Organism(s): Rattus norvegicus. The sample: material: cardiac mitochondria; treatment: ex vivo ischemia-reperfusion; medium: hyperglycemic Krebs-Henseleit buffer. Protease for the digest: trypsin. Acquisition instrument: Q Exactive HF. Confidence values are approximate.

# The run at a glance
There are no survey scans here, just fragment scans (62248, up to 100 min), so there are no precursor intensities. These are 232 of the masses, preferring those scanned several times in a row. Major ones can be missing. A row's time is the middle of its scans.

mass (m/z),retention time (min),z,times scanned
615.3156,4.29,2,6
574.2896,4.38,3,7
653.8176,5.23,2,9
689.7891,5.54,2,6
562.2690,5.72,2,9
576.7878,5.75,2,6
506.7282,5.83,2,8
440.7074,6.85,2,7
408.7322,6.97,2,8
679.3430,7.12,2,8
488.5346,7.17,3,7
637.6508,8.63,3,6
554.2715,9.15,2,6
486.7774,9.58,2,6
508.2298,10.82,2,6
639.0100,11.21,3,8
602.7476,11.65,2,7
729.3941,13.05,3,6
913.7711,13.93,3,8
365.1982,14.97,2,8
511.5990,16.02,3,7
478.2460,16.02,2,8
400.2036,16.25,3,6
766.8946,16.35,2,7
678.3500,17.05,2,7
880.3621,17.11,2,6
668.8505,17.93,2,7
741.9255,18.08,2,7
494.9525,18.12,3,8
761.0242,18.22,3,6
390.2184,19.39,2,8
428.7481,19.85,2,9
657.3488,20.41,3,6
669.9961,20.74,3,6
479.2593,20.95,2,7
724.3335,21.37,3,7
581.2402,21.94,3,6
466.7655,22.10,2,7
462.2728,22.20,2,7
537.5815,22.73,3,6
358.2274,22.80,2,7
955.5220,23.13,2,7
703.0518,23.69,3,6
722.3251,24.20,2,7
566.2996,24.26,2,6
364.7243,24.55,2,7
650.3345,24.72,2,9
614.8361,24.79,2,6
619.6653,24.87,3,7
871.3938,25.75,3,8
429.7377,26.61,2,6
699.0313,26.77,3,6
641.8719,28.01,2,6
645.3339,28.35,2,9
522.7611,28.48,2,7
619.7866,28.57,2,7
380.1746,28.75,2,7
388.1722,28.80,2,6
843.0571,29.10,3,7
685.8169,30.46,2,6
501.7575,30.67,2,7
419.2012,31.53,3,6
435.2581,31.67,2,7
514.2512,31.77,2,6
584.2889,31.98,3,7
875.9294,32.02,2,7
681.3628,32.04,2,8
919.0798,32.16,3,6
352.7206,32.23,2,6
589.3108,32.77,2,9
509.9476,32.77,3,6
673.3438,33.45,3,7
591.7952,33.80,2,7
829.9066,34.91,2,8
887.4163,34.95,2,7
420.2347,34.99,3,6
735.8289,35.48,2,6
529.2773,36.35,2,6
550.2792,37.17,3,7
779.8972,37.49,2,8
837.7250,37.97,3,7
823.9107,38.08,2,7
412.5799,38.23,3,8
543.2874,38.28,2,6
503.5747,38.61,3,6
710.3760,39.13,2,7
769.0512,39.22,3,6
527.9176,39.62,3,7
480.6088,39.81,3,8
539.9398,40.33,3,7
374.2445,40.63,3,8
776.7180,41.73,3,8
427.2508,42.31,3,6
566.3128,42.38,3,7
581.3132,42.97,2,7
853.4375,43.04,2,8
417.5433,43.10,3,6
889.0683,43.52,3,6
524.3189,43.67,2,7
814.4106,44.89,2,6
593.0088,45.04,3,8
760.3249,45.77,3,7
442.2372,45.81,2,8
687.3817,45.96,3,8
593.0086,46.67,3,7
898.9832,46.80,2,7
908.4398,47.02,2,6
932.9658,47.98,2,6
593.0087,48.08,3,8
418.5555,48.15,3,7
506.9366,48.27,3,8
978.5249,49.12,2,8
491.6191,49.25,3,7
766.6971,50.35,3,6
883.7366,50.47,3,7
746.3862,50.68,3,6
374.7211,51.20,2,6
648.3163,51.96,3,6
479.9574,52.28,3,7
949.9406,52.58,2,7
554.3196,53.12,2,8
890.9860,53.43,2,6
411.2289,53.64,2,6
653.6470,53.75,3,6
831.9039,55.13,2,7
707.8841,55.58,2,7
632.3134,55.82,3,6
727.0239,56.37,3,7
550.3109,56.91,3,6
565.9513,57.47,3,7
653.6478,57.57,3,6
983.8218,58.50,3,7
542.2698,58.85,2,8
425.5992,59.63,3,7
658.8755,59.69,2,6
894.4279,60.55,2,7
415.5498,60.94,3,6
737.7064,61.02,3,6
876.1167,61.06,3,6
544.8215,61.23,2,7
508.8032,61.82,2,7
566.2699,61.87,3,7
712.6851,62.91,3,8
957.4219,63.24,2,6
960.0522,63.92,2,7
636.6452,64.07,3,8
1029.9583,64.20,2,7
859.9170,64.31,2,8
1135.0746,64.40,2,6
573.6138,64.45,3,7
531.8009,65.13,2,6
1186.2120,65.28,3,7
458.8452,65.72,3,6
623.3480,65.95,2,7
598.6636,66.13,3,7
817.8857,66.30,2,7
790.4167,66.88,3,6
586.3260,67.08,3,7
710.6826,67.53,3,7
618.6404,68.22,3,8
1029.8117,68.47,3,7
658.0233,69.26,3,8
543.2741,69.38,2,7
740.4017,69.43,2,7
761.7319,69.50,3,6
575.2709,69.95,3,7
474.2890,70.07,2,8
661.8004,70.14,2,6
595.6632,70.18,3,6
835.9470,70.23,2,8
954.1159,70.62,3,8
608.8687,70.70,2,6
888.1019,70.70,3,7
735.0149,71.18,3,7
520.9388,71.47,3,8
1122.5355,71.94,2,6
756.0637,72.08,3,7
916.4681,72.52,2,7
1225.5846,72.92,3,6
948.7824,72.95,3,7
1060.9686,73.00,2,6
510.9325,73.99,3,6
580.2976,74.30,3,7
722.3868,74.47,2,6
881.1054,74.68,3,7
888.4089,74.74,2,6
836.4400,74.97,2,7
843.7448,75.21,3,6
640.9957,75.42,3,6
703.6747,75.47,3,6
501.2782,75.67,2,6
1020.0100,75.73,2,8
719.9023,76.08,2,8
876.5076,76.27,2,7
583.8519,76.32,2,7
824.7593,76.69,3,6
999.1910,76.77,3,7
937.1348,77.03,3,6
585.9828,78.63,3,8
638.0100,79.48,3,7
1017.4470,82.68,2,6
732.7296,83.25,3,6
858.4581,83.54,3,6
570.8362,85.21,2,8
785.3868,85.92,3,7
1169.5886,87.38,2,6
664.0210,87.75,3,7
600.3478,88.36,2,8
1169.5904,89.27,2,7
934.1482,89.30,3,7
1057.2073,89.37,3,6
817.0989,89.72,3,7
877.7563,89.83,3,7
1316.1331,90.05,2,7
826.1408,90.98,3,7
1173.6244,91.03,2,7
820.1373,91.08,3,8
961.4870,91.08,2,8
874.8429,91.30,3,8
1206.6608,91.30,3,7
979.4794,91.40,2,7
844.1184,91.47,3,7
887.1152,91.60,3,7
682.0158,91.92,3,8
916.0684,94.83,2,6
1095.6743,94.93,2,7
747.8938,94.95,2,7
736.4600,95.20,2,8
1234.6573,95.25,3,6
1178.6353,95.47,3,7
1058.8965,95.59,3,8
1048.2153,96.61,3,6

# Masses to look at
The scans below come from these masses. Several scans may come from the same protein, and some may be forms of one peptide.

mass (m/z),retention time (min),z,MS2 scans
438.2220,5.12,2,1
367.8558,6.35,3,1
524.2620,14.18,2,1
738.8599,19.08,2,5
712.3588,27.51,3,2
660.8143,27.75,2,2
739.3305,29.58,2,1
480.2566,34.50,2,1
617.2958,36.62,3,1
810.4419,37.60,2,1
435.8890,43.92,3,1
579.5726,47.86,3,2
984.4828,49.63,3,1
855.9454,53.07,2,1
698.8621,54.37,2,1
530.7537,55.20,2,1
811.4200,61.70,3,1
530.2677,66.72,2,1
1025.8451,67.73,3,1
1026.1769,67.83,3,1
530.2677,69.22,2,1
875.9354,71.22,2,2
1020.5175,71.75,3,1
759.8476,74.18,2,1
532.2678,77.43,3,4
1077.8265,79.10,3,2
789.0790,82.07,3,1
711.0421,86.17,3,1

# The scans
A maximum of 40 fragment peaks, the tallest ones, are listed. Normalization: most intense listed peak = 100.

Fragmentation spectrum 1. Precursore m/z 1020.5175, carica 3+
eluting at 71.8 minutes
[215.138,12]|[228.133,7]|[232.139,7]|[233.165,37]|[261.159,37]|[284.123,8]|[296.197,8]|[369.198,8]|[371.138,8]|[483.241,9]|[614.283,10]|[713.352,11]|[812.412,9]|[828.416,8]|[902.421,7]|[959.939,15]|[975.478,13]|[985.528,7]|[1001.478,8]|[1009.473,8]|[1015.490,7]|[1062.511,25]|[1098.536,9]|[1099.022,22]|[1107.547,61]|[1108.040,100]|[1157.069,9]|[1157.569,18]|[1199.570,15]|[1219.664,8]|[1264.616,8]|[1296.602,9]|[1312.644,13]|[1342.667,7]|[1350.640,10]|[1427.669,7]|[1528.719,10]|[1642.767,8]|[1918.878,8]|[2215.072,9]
Assignment: IFVGNSQVPVVFENTDLHSYVVMNHGR as its M+1 isotope
Conf.: likely
Close rivals: IFVGN(+0.98)SQVPVVFENTDLHSYVVMNHGR [long shot]
The extra dalton could be deamidation or an isotope peak.
Source protein: Nidogen 1 (Nid1, F1LM84)
Labelled peaks (best match): internal QV at 228.133; y_2 at 232.139; a_2 at 233.165; b_2 at 261.159; internal VPV at 296.197; y_3 at 369.198; y_4 at 483.241; y_5 at 614.283; y_6 at 713.352; y_7 at 812.412; b_8-NH3 at 828.416; y_16++ at 959.939; y_8 at 975.478; y_17++ at 1009.473; y_9 at 1062.511; y_19-H2O++ at 1098.536; y_19-NH3++ at 1099.022; y_19++ at 1107.547; y_19++ iso1 at 1108.040; y_20++ at 1157.069; y_20++ iso1 at 1157.569; y_10 at 1199.570; y_22++ at 1264.616; y_11 at 1312.644; y_12 at 1427.669; y_13 at 1528.719; y_14 at 1642.767; y_16 at 1918.878

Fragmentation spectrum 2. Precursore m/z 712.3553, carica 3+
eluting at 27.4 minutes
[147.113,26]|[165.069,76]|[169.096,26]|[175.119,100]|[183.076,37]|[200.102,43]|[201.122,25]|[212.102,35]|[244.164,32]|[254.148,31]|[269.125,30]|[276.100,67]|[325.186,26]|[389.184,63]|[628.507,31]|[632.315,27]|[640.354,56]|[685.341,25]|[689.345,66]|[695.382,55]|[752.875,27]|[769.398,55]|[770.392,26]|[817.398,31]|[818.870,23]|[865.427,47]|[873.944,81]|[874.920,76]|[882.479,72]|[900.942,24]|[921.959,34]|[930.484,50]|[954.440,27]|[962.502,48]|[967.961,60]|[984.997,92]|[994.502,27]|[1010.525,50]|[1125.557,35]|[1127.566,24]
Assignment: M(+15.99)QILEDHNKQLESQLHR
Conf.: very likely
Close rivals: none
Source protein: Dystrophin (Dmd, P11530) (or a close relative)
Labelled peaks: y_1 at 175.119; b_2-CH4SO at 212.102; b_2 at 276.100; b_3-CH4SO at 325.186; b_3 at 389.184; y_5 at 640.354; y_11++ at 695.382; y_12++ at 752.875; y_6 at 769.398; y_13++ at 817.398; y_14-NH3++ at 865.427; y_14++ at 873.944; y_7 at 882.479; y_15-NH3++ at 921.959; y_15++ at 930.484; y_16++ at 994.502; y_8 at 1010.525; b_9 at 1125.557

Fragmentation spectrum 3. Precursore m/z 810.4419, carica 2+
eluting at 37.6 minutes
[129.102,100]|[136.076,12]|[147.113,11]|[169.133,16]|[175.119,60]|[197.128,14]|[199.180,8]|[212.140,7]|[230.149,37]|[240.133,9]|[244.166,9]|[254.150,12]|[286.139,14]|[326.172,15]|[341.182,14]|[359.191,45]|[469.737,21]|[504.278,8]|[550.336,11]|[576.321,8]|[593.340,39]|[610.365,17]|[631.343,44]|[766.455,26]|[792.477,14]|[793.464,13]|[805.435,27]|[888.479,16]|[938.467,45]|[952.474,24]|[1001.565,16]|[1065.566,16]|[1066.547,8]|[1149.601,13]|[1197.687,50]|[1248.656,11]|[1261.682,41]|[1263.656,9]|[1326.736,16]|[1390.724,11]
Assignment: TKEPVIM(+15.99)STLETVR
Conf.: very likely
Close rivals: none
Source protein: Dystrophin (Dmd, P11530)
Labelled peaks: y_1 at 175.119; b_2-H2O at 212.140; b_2 at 230.149; internal EPV at 326.172; b_3-H2O at 341.182; b_3 at 359.191; y_4 at 504.278; y_11++ at 631.343; y_7 at 805.435; y_8-CH4SO at 888.479; y_8 at 952.474; y_9-CH4SO at 1001.565; y_9 at 1065.566; y_11-CH4SO at 1197.687; y_11 at 1261.682; y_12 at 1390.724

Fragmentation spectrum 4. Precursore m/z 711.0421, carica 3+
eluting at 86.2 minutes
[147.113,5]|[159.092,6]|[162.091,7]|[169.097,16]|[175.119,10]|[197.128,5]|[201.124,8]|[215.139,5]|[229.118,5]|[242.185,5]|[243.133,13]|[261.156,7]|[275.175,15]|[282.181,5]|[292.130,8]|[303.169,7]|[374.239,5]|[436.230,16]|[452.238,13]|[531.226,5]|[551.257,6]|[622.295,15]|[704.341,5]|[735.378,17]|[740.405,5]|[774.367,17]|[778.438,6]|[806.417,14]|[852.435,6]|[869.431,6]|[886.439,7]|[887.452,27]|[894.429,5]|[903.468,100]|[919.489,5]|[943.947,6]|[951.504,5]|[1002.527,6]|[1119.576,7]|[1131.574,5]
Assignment: LEM(+15.99)PSSLLLEVPALADFNR
Conf.: near certain
Close rivals: none
Source protein: Dystrophin (Dmd, P11530)
Labelled peaks: internal PA at 169.097; y_1 at 175.119; internal VP at 197.128; internal SL at 201.124; a_2 at 215.139; internal EV at 229.118; b_2 at 243.133; internal PAL at 282.181; y_3 at 436.230; y_8++ at 452.238; y_4 at 551.257; y_5 at 622.295; y_6 at 735.378; b_7 at 774.367; y_7 at 806.417; b_8-H2O at 869.431; y_8-NH3 at 886.439; b_8 at 887.452; y_8 at 903.468; y_9 at 1002.527; y_10 at 1131.574

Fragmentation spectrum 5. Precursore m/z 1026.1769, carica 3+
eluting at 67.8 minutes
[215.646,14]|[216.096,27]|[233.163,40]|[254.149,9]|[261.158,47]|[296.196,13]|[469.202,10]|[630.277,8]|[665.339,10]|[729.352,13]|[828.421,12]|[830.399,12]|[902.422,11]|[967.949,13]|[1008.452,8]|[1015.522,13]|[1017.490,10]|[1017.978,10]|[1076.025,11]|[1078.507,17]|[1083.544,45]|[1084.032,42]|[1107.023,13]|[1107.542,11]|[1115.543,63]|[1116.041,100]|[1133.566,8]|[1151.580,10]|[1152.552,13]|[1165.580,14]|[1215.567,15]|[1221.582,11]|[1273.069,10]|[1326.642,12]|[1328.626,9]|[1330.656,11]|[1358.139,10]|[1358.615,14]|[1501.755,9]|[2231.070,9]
Assignment: IFVGNSQVPVVFENTDLHSYVVM(+15.99)NHGR as its M+2 isotope
Conf.: likely
Close rivals: none
Source protein: Nidogen 1 (Nid1, F1LM84), if the peptide is right
Labelled peaks: a_2 at 233.163; b_2 at 261.158; internal VPV at 296.196; y_5 at 630.277; y_6 at 729.352; y_7 at 828.421; y_16++ at 967.949; y_17++ at 1017.490; y_9 at 1078.507; y_19-CH4SO++ at 1083.544; y_19-NH3++ at 1107.023; y_19++ at 1115.543; y_19++ iso1 at 1116.041; y_10 at 1215.567; y_11 at 1328.626; y_24++ at 1358.139

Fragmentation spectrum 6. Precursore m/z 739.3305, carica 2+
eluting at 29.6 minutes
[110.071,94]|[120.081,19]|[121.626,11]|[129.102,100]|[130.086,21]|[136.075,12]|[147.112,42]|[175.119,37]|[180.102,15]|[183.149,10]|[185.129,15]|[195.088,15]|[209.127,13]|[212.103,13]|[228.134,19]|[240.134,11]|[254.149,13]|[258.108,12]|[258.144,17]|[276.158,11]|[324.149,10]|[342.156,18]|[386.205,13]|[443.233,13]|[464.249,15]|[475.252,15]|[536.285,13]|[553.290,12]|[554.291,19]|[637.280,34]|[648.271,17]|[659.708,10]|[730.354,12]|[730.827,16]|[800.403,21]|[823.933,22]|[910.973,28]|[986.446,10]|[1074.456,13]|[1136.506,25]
Assignment: FGHGC(+125.05)FQTAQEK
Conf.: near certain
Close rivals: none
Source protein: 60S ribosomal protein L3-like (Rpl3l, D4A9G1)
Labelled peaks: imm H at 110.071; imm F at 120.081; y_1-H2O at 129.102; y_1-NH3 at 130.086; y_1 at 147.112; internal GH at 195.088; internal QE at 258.108; y_2-H2O at 258.144; y_2 at 276.158; b_3-H2O at 324.149; b_3 at 342.156; y_3-H2O at 386.205; y_4 at 475.252; y_10++ at 637.280; prec-NH3++ at 730.827; b_9 at 1074.456; y_9 at 1136.506

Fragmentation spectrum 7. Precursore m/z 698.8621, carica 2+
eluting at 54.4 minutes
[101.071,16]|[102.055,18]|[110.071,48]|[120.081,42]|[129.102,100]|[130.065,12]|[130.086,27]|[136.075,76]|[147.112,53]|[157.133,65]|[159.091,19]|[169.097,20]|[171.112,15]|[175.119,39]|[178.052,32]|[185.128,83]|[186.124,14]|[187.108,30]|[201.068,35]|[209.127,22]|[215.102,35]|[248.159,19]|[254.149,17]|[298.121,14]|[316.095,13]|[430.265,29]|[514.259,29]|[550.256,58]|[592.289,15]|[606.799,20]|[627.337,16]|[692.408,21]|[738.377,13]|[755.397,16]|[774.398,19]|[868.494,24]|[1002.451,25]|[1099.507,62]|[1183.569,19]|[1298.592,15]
Assignment: AILPC(+125.05)QDTPSVK
Conf.: near certain
Close rivals: none
Source protein: Leukotriene A-4 hydrolase (Lta4h, P30349)
Labelled peaks: imm Q at 101.071; y_1-H2O at 129.102; y_1-NH3 at 130.086; y_1 at 147.112; a_2 at 157.133; b_2 at 185.128; y_4 at 430.265; y_9++ at 550.256; y_10++ at 606.799; y_7 at 774.398; y_8 at 1002.451; y_9 at 1099.507

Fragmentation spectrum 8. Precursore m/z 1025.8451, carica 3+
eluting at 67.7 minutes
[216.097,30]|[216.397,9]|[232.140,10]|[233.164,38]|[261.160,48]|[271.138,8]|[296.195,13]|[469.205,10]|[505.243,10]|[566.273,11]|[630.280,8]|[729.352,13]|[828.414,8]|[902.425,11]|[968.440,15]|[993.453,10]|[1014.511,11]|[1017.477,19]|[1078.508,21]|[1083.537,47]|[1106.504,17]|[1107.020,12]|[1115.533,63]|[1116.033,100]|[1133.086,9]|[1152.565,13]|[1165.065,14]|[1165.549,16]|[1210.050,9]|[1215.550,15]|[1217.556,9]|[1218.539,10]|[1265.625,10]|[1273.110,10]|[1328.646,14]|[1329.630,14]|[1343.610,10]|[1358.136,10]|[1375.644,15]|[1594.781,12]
Assignment: IFVGNSQVPVVFENTDLHSYVVM(+15.99)NHGR as its M+1 isotope
Conf.: very likely
Close rivals: none
Source protein: Nidogen 1 (Nid1, F1LM84)
Labelled peaks: internal SQ at 216.097; y_2 at 232.140; a_2 at 233.164; b_2 at 261.160; internal VGN at 271.138; internal VPV at 296.195; y_5 at 630.280; y_6 at 729.352; y_7 at 828.414; y_9-CH4SO at 1014.511; y_17++ at 1017.477; y_9 at 1078.508; y_19-CH4SO++ at 1083.537; y_19-NH3++ at 1107.020; y_19++ at 1115.533; y_19++ iso1 at 1116.033; y_20++ at 1165.065; y_10 at 1215.550; y_11 at 1328.646; y_23++ at 1329.630; y_24++ at 1358.136

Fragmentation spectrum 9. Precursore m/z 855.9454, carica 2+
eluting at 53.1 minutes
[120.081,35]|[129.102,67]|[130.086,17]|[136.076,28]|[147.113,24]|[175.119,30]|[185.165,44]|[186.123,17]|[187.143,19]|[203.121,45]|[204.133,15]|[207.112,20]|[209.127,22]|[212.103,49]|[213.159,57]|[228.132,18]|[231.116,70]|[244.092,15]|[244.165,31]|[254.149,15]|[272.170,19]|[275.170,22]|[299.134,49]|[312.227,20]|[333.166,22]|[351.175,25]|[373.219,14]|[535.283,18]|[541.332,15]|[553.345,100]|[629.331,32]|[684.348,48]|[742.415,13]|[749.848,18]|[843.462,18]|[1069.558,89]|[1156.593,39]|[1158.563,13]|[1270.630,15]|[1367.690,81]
Assignment: VMLPNSPETLGQATPR
Conf.: near certain
Close rivals: none
Source protein: Elongation factor 1-delta (Eef1d, A0A8I6GJH3)
Labelled peaks: y_1 at 175.119; a_2 at 203.121; internal PN at 212.103; b_2 at 231.116; y_2 at 272.170; internal PNS at 299.134; y_3 at 373.219; y_10++ at 535.283; y_6 at 629.331; y_13++ at 684.348; y_7 at 742.415; y_8 at 843.462; y_10 at 1069.558; y_11 at 1156.593; y_12 at 1270.630; y_13 at 1367.690

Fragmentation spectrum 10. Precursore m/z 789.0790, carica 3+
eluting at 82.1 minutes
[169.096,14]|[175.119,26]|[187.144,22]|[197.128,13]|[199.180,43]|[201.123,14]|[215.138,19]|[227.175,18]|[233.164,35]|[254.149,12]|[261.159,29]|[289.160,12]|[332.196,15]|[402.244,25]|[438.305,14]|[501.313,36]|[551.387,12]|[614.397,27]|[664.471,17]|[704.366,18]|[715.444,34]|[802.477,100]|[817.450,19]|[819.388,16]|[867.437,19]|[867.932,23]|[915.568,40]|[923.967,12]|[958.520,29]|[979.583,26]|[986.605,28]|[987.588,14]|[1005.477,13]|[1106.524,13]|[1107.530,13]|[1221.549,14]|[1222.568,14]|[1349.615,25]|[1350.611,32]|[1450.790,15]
Assignment: FLAWITEAETTANVLQDASRK as its M+1 isotope
Conf.: very likely
Close rivals: none
Source protein: Dystrophin (Dmd, P11530)
Labelled peaks: a_2 at 233.164; b_2 at 261.159; b_3 at 332.196; y_6 at 704.366; y_7 at 817.450; y_16++ at 867.437; y_16++ iso1 at 867.932; y_17++ at 923.967

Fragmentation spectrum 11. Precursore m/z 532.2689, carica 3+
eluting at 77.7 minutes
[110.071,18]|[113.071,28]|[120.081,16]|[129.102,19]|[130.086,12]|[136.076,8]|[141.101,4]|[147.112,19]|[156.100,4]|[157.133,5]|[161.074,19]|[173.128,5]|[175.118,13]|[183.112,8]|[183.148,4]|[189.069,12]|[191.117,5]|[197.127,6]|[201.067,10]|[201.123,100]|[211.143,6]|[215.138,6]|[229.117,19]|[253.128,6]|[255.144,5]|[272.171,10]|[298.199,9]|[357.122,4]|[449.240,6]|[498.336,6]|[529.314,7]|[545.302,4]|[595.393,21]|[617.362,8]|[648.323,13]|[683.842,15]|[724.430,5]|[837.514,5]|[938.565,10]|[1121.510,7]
Assignment: none found
Some peaks fit a peptide that may have been co-isolated: GMAFLHTLEPLIPR, charge 3, m/z 532.30; its peaks: y_1 at 175.118; b_2 at 189.069; y_2 at 272.171; y_4 at 498.336; y_5 at 595.393; y_6 at 724.430; y_7 at 837.514; y_8 at 938.565

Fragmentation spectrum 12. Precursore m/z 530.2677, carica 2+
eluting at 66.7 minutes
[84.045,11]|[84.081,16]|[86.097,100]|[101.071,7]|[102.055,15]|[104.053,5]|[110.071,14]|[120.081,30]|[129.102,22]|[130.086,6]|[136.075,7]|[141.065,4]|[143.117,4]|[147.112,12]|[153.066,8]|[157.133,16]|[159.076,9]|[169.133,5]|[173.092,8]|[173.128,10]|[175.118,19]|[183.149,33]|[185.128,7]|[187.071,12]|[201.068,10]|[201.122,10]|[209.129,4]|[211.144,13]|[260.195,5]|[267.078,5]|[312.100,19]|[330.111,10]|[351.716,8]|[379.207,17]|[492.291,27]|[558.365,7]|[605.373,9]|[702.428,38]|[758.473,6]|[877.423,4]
Assignment: EC(+125.05)PIIGFR
Conf.: near certain
Close rivals: none
Source protein: Dystrophin (Dmd, P11530)
Labelled peaks: imm E-H2O at 84.045; imm L/I at 86.097; a_1 at 102.055; imm F at 120.081; y_1 at 175.118; internal PI-CO at 183.149; internal PI at 211.144; a_2 at 330.111; y_6++ at 351.716; y_3 at 379.207; y_4 at 492.291; y_5 at 605.373; y_6 at 702.428

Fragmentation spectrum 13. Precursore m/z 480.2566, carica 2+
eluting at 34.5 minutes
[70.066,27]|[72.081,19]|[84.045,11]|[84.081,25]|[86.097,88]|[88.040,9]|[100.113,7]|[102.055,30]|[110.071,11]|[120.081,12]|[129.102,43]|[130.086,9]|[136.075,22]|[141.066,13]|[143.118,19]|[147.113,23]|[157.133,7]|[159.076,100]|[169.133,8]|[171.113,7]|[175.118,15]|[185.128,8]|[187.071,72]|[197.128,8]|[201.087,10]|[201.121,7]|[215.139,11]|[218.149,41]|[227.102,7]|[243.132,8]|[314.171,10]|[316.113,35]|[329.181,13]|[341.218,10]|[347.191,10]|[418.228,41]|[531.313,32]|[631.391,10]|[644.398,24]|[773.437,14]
Assignment: DAELIAEAK
Conf.: near certain
Close rivals: none
Source protein: Dystrophin (Dmd, P11530)
Labelled peaks: imm E-H2O at 84.045; imm K-NH3 at 84.081; imm L/I at 86.097; a_1 at 88.040; imm E at 102.055; y_1-H2O at 129.102; y_1-NH3 at 130.086; y_1 at 147.113; internal IA-CO at 157.133; a_2 at 159.076; internal IA at 185.128; b_2 at 187.071; internal AE at 201.087; y_2-NH3 at 201.121; internal EL-CO at 215.139; y_2 at 218.149; internal EL at 243.132; internal AEL at 314.171; b_3 at 316.113; y_3-H2O at 329.181; y_3 at 347.191; y_4 at 418.228; y_5 at 531.313; y_6 at 644.398; y_7 at 773.437

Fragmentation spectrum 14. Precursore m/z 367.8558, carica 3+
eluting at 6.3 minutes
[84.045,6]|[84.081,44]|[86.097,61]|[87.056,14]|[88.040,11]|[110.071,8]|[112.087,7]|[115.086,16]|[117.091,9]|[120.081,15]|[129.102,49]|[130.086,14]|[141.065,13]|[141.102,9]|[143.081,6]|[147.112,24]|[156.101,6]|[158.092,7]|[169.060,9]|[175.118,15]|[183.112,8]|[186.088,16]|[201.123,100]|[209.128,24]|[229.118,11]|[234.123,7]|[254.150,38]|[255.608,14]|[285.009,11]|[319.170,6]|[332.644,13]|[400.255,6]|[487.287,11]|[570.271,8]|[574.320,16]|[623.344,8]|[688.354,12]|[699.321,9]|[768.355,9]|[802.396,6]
Assignment: unassigned

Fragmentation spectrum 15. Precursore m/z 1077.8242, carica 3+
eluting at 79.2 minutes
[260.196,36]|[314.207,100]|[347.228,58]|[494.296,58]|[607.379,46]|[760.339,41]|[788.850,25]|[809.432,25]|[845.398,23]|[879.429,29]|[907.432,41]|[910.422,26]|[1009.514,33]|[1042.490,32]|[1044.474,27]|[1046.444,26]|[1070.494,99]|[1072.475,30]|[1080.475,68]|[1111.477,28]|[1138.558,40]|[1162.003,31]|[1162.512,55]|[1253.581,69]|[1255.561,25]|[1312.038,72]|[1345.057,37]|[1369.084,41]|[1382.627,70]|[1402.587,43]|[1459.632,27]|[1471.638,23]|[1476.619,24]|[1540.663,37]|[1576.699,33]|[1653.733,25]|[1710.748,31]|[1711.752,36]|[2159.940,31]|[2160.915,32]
Assignment: TLVLDC(+125.05)HYPEDEIGHEDEAESDIFSIK as its M+2 isotope
Conf.: near certain
Close rivals: none
Source protein: Complement component 1 Q subcomponent-binding protein, mitochondrial (C1qbp, O35796)
Labelled peaks: y_2 at 260.196; b_3 at 314.207; y_3 at 347.228; y_4 at 494.296; y_5 at 607.379; y_13++ at 760.339; y_14++ at 788.850; y_7 at 809.432; y_15++ at 845.398; a_7 at 879.429; b_7 at 907.432; y_9 at 1009.514; a_8 at 1042.490; b_17++ at 1046.444; b_8 at 1070.494; y_19++ at 1080.475; y_10 at 1138.558; y_20++ at 1162.003; y_20++ iso1 at 1162.512; y_11 at 1253.581; b_22++ at 1312.038; y_12 at 1382.627; b_25-H2O++ at 1476.619; b_12 at 1540.663; y_14 at 1576.699; b_13 at 1653.733; b_14 at 1710.748; b_14 iso1 at 1711.752; y_19 at 2159.940

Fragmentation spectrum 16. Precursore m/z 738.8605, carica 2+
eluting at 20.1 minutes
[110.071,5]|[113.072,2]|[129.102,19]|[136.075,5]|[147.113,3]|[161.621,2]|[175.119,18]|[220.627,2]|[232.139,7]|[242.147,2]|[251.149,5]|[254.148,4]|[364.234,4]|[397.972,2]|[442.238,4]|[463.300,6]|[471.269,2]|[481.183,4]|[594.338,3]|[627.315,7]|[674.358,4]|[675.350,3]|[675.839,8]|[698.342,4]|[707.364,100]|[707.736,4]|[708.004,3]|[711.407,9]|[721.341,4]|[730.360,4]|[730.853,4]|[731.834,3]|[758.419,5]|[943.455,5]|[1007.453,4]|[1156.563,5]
Assignment: no peptide assigned

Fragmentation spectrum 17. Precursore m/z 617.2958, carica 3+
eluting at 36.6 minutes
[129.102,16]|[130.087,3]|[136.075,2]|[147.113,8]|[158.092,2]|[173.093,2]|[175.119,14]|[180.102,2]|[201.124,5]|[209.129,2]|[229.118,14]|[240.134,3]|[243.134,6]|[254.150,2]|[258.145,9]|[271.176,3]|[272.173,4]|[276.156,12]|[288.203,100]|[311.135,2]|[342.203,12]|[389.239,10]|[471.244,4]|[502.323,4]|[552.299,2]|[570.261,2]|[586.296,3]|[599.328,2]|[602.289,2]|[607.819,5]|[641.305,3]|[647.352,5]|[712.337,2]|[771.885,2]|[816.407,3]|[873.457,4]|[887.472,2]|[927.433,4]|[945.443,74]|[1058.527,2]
Assignment: KFEEFQTDLAAHEER
Conf.: very likely
Close rivals: SLVSWHYC(+125.05)MIDIEK as its M+1 isotope [long shot]
More than one sequence is compatible with the scan.
Source protein: Spectrin alpha chain, non-erythrocytic 1 (Sptan1, P16086)
Labelled peaks (best match): y_1-NH3 at 158.092; y_1 at 175.119; y_4 at 570.261; y_5 at 641.305; y_6 at 712.337

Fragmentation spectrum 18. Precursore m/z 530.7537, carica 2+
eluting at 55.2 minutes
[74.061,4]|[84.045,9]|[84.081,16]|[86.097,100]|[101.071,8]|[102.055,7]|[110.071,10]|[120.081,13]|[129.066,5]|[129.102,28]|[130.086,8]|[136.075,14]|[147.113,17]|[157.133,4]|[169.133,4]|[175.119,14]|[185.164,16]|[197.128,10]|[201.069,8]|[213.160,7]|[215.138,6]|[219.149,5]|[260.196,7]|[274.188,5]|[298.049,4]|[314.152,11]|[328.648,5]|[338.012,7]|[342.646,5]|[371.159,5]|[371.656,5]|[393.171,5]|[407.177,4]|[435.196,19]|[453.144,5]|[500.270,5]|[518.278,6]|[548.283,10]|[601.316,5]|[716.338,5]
Assignment: C(+125.05)NSLEEIK
Conf.: very likely
Close rivals: none
Source protein: Spectrin alpha chain, non-erythrocytic 1 (Sptan1, P16086)
Labelled peaks: imm E-H2O at 84.045; imm K-NH3 at 84.081; imm L/I at 86.097; imm E at 102.055; y_1-H2O at 129.102; y_1-NH3 at 130.086; y_1 at 147.113; a_1 at 201.069; y_2 at 260.196; y_4-H2O at 500.270; y_4 at 518.278

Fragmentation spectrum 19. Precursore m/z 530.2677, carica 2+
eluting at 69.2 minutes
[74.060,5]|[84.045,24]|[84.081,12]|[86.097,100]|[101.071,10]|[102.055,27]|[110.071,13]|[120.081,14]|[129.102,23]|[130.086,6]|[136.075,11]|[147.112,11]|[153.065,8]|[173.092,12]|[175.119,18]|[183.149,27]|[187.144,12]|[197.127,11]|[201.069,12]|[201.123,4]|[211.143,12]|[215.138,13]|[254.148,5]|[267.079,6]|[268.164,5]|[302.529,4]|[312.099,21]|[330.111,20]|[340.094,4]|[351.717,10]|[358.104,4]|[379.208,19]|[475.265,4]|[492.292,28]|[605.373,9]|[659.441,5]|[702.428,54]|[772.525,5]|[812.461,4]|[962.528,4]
Same precursor as scan 12, but 2 min later. The peaks in common include that scan's y_1, y_3, y_4, y_5, y_6 and y_6++.
Assignment: EC(+125.05)PIIGFR
Conf.: near certain
Close rivals: none
Source protein: Dystrophin (Dmd, P11530)
Labelled peaks: imm E-H2O at 84.045; imm L/I at 86.097; a_1 at 102.055; imm F at 120.081; y_1 at 175.119; internal PI-CO at 183.149; internal PI at 211.143; a_2 at 330.111; b_2-H2O at 340.094; y_6++ at 351.717; b_2 at 358.104; y_3 at 379.208; y_4-NH3 at 475.265; y_4 at 492.292; y_5 at 605.373; y_6 at 702.428

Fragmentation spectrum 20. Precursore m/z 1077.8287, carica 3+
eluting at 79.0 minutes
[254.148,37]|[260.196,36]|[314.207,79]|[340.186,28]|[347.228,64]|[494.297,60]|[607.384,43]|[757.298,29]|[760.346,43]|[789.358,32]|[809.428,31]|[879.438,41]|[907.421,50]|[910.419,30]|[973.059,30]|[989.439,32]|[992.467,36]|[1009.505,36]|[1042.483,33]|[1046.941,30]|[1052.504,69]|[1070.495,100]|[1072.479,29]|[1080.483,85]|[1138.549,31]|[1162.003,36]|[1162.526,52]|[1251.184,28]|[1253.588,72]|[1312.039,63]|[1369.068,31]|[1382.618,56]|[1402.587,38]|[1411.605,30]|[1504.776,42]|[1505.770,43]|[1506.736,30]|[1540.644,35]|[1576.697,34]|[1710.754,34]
Assignment: TLVLDC(+125.05)HYPEDEIGHEDEAESDIFSIK as its M+2 isotope
Conf.: near certain
Close rivals: none
Source protein: Complement component 1 Q subcomponent-binding protein, mitochondrial (C1qbp, O35796)
Labelled peaks: y_2 at 260.196; b_3 at 314.207; y_3 at 347.228; y_4 at 494.297; y_5 at 607.384; y_13++ at 760.346; y_7 at 809.428; a_7 at 879.438; b_7 at 907.421; y_9-NH3 at 992.467; y_9 at 1009.505; b_8-H2O at 1052.504; b_8 at 1070.495; y_19++ at 1080.483; y_10 at 1138.549; y_20++ at 1162.003; y_11 at 1253.588; b_22++ at 1312.039; y_12 at 1382.618; b_11 at 1411.605; b_12 at 1540.644; y_14 at 1576.697; b_14 at 1710.754

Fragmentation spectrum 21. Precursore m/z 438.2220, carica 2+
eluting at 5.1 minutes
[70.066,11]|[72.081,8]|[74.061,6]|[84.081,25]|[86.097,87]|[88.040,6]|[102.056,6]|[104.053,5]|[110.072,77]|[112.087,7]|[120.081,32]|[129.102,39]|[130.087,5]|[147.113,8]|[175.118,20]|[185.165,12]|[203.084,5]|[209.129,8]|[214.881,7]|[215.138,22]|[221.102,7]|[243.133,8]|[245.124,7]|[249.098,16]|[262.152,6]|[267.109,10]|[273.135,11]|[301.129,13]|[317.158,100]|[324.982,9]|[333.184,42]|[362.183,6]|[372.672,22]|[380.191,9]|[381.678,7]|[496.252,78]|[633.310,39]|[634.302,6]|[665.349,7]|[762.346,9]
Assignment: IEHYASR
Conf.: near certain
Close rivals: none
Source protein: Dystrophin (Dmd, P11530)
Labelled peaks: imm L/I at 86.097; imm E at 102.056; imm H at 110.072; imm R-NH3 at 112.087; y_1 at 175.118; a_2 at 215.138; b_2 at 243.133; y_2-NH3 at 245.124; internal EH-H2O at 249.098; y_2 at 262.152; internal EH at 267.109; internal HY-CO at 273.135; internal HY at 301.129; y_5++ at 317.158; y_3 at 333.184; b_3-H2O at 362.183; y_6-H2O++ at 372.672; b_3 at 380.191; y_6++ at 381.678; y_4 at 496.252; y_5 at 633.310; y_6 at 762.346

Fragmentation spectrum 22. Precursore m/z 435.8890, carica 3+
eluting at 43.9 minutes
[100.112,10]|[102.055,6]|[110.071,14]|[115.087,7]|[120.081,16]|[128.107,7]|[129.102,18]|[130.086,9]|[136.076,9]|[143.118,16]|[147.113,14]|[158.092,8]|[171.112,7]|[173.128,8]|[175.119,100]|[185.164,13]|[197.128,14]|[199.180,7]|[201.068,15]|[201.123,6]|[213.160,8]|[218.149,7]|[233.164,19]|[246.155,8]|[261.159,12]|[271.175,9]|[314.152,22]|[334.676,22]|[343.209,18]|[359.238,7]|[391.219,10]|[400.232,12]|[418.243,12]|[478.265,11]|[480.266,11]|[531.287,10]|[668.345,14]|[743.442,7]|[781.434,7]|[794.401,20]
Assignment: VAC(+125.05)IGAWHPAR
Conf.: near certain
Close rivals: none
Source protein: 60S ribosomal protein L3-like (Rpl3l, D4A9G1)
Labelled peaks: imm H at 110.071; a_2 at 143.118; y_1-NH3 at 158.092; b_2 at 171.112; y_1 at 175.119; y_2 at 246.155; y_3 at 343.209; y_4 at 480.266; y_7 at 794.401

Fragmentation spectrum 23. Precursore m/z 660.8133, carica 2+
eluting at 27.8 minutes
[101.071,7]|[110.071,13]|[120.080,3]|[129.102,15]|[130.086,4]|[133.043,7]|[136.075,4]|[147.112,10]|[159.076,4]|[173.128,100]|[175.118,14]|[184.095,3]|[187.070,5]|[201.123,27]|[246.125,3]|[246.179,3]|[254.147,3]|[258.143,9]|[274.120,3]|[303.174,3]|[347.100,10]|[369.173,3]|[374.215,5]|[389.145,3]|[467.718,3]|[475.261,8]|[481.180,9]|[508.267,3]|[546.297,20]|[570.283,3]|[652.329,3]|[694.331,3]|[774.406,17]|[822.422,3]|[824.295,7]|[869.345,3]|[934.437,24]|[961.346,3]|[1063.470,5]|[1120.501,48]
Assignment: unidentified

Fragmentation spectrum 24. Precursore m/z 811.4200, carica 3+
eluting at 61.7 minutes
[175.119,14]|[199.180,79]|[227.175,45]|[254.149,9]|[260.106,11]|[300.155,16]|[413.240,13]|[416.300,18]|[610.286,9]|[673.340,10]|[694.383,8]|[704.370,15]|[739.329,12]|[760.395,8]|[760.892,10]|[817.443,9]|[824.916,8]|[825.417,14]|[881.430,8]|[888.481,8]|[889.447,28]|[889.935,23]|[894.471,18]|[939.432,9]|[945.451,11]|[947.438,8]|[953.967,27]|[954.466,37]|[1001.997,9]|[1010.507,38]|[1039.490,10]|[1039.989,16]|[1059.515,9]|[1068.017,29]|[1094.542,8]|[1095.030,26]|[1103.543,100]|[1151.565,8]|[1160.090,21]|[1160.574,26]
Assignment: ILADLEEENRNLQAEYDRLK
Conf.: near certain
Close rivals: none
Source protein: Dystrophin (Dmd, P11530)
Labelled peaks: a_2 at 199.180; b_2 at 227.175; internal LAD at 300.155; b_4 at 413.240; y_3 at 416.300; y_5 at 694.383; y_12++ at 760.395; b_13-H2O++ at 760.892; y_13++ at 824.916; y_13++ iso1 at 825.417; y_14++ at 889.447; y_7 at 894.471; y_15-NH3++ at 945.451; y_15++ at 953.967; y_15++ iso1 at 954.466; y_16-NH3++ at 1001.997; y_16++ at 1010.507; y_17-NH3++ at 1059.515; y_17++ at 1068.017; y_18-H2O++ at 1094.542; y_18-NH3++ at 1095.030; y_18++ at 1103.543; y_19-NH3++ at 1151.565; y_19++ at 1160.090

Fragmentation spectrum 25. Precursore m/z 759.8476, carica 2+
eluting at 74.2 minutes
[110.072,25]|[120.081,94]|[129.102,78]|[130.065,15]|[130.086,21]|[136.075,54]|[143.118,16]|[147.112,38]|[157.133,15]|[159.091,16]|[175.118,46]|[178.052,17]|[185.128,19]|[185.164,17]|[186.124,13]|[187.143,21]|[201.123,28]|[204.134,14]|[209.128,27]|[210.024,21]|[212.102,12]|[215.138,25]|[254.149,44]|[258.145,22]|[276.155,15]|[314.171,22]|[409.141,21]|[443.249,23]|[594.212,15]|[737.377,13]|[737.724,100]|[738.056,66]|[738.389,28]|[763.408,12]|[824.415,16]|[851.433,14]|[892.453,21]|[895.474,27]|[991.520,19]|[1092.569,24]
Assignment: not identified

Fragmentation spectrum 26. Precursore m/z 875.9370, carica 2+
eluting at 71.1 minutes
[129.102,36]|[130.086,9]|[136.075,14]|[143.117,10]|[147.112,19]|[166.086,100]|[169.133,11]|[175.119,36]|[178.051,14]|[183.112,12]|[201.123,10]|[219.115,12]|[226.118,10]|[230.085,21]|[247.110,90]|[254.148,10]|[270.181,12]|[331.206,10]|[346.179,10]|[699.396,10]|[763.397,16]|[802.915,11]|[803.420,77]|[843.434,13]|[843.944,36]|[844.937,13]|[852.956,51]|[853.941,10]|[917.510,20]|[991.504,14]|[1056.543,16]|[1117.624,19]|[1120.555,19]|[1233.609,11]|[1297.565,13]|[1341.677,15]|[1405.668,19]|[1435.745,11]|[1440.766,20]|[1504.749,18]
Assignment: VM(+15.99)VGDLEDINEM(+15.99)IIK
Conf.: very likely
Close rivals: none
Source protein: Dystrophin (Dmd, P11530)
Labelled peaks: y_1-H2O at 129.102; y_1-NH3 at 130.086; y_1 at 147.112; b_2-CH4SO at 183.112; a_2 at 219.115; b_2 at 247.110; b_3 at 346.179; y_6-CH4SO at 699.396; y_6 at 763.397; y_8 at 991.504; y_9 at 1120.555; y_12-CH4SO at 1341.677; y_12 at 1405.668; y_13 at 1504.749

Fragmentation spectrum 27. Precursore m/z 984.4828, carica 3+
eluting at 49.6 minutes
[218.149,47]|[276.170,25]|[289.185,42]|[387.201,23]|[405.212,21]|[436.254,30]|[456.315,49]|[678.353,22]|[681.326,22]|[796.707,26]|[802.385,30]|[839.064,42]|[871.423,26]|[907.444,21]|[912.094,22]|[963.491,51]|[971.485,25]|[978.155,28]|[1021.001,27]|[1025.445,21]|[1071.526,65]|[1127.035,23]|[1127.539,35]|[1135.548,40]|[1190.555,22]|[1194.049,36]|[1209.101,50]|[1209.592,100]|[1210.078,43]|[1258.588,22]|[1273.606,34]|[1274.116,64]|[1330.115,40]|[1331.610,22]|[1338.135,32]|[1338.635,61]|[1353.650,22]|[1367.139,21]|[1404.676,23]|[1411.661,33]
Assignment: KFEEFQTDLAAHEERVNEVNQFAAK as its M+1 isotope
Conf.: near certain
Close rivals: none
Source protein: Spectrin alpha chain, non-erythrocytic 1 (Sptan1, P16086)
Labelled peaks: y_2 at 218.149; b_2 at 276.170; y_3 at 289.185; b_3-H2O at 387.201; b_3 at 405.212; y_4 at 436.254; y_6 at 678.353; b_5 at 681.326; y_15++ at 871.423; y_17++ at 963.491; prec-H2O+++ at 978.155; y_18++ at 1021.001; b_8 at 1025.445; y_19++ at 1071.526; y_20-NH3++ at 1127.035; y_20-NH3++ iso1 at 1127.539; y_20++ at 1135.548; b_20++ at 1194.049; y_21++ at 1209.101; b_10 at 1209.592; y_22++ at 1273.606; y_22++ iso1 at 1274.116; b_22++ at 1331.610; y_23++ at 1338.135; y_23++ iso1 at 1338.635; b_23++ at 1367.139; y_24++ at 1411.661

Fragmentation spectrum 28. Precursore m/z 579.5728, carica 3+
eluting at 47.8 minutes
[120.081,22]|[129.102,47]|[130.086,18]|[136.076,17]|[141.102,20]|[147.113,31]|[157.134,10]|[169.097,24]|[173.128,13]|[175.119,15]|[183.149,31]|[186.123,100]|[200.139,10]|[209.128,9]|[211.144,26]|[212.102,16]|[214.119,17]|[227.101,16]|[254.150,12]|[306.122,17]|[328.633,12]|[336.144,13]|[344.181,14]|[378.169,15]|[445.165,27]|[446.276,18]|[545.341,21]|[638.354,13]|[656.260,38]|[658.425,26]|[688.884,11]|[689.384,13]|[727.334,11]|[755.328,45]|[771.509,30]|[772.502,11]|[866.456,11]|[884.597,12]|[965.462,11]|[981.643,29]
Assignment: no reliable match

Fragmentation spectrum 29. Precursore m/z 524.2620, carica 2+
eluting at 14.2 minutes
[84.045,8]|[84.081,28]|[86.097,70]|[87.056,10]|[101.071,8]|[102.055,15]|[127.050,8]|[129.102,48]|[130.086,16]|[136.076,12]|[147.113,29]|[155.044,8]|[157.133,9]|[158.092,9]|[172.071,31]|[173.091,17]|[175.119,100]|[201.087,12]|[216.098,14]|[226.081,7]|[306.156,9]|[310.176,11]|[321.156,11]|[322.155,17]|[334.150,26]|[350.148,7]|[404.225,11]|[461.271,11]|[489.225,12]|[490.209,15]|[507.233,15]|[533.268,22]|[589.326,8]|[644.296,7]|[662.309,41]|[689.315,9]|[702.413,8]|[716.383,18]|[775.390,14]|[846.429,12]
Assignment: EAALEETQR as its M+1 isotope
Conf.: near certain
Close rivals: none
Source protein: Dystrophin (Dmd, P11530)
Labelled peaks: imm E-H2O at 84.045; imm L/I at 86.097; imm Q at 101.071; a_1 at 102.055; y_1-NH3 at 158.092; a_2 at 173.091; y_1 at 175.119; b_2 at 201.087; y_3 at 404.225; y_4 at 533.268; y_5-H2O at 644.296; y_5 at 662.309; y_6 at 775.390; y_7 at 846.429

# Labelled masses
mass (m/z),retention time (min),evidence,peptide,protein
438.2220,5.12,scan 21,IEHYASR,Dmd
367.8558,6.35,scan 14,unknown,-
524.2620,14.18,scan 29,EAALEETQR as its M+1 isotope,Dmd
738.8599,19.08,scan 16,unknown,-
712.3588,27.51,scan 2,M(+15.99)QILEDHNKQLESQLHR,Dmd (or a close relative)
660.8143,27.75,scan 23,unknown,-
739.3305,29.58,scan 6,FGHGC(+125.05)FQTAQEK,Rpl3l
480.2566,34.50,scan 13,DAELIAEAK,Dmd
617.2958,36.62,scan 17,KFEEFQTDLAAHEER,Sptan1
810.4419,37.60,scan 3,TKEPVIM(+15.99)STLETVR,Dmd
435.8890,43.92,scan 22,VAC(+125.05)IGAWHPAR,Rpl3l
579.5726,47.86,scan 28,unknown,-
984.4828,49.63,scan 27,KFEEFQTDLAAHEERVNEVNQFAAK as its M+1 isotope,Sptan1
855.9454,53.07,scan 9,VMLPNSPETLGQATPR,Eef1d
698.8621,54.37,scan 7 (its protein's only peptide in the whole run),AILPC(+125.05)QDTPSVK,Lta4h (rests on one peptide)
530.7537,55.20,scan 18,C(+125.05)NSLEEIK,Sptan1
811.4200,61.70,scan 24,ILADLEEENRNLQAEYDRLK,Dmd
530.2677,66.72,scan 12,EC(+125.05)PIIGFR,Dmd
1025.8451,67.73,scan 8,IFVGNSQVPVVFENTDLHSYVVM(+15.99)NHGR as its M+1 isotope,Nid1
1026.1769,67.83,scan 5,IFVGNSQVPVVFENTDLHSYVVM(+15.99)NHGR as its M+2 isotope (uncertain),"Nid1, if the peptide is right"
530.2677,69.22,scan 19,EC(+125.05)PIIGFR,Dmd
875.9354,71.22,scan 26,VM(+15.99)VGDLEDINEM(+15.99)IIK,Dmd
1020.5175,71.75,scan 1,IFVGNSQVPVVFENTDLHSYVVMNHGR as its M+1 isotope (uncertain),Nid1
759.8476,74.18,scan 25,unknown,-
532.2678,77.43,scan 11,unknown,-
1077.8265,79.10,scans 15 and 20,TLVLDC(+125.05)HYPEDEIGHEDEAESDIFSIK as its M+2 isotope,C1qbp
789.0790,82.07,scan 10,FLAWITEAETTANVLQDASRK as its M+1 isotope,Dmd
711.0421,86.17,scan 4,LEM(+15.99)PSSLLLEVPALADFNR,Dmd

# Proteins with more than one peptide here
- Scans 2, 3, 4, 10, 12, 13, 19, 21, 24, 26 and 29: 10 peptides of Dystrophin (Dmd, P11530). These scans cover residues 2451-2469, 2490-2504, 2673-2681, 2693-2713, 2849-2862, 3310-3317, 3429-3435, 3501-3520, 3547-3555 and 3568-3584 of its 3677 residues. 1 of the peptides could also come from a close relative.
- Scans 6 and 22: 2 peptides of 60S ribosomal protein L3-like (Rpl3l, D4A9G1). These scans cover residues 251-261 and 374-385 of its 407 residues.
- Scans 17, 18 and 27: 3 peptides of Spectrin alpha chain, non-erythrocytic 1 (Sptan1, P16086). These scans cover residues 190-214 and 2120-2127 of its 2472 residues.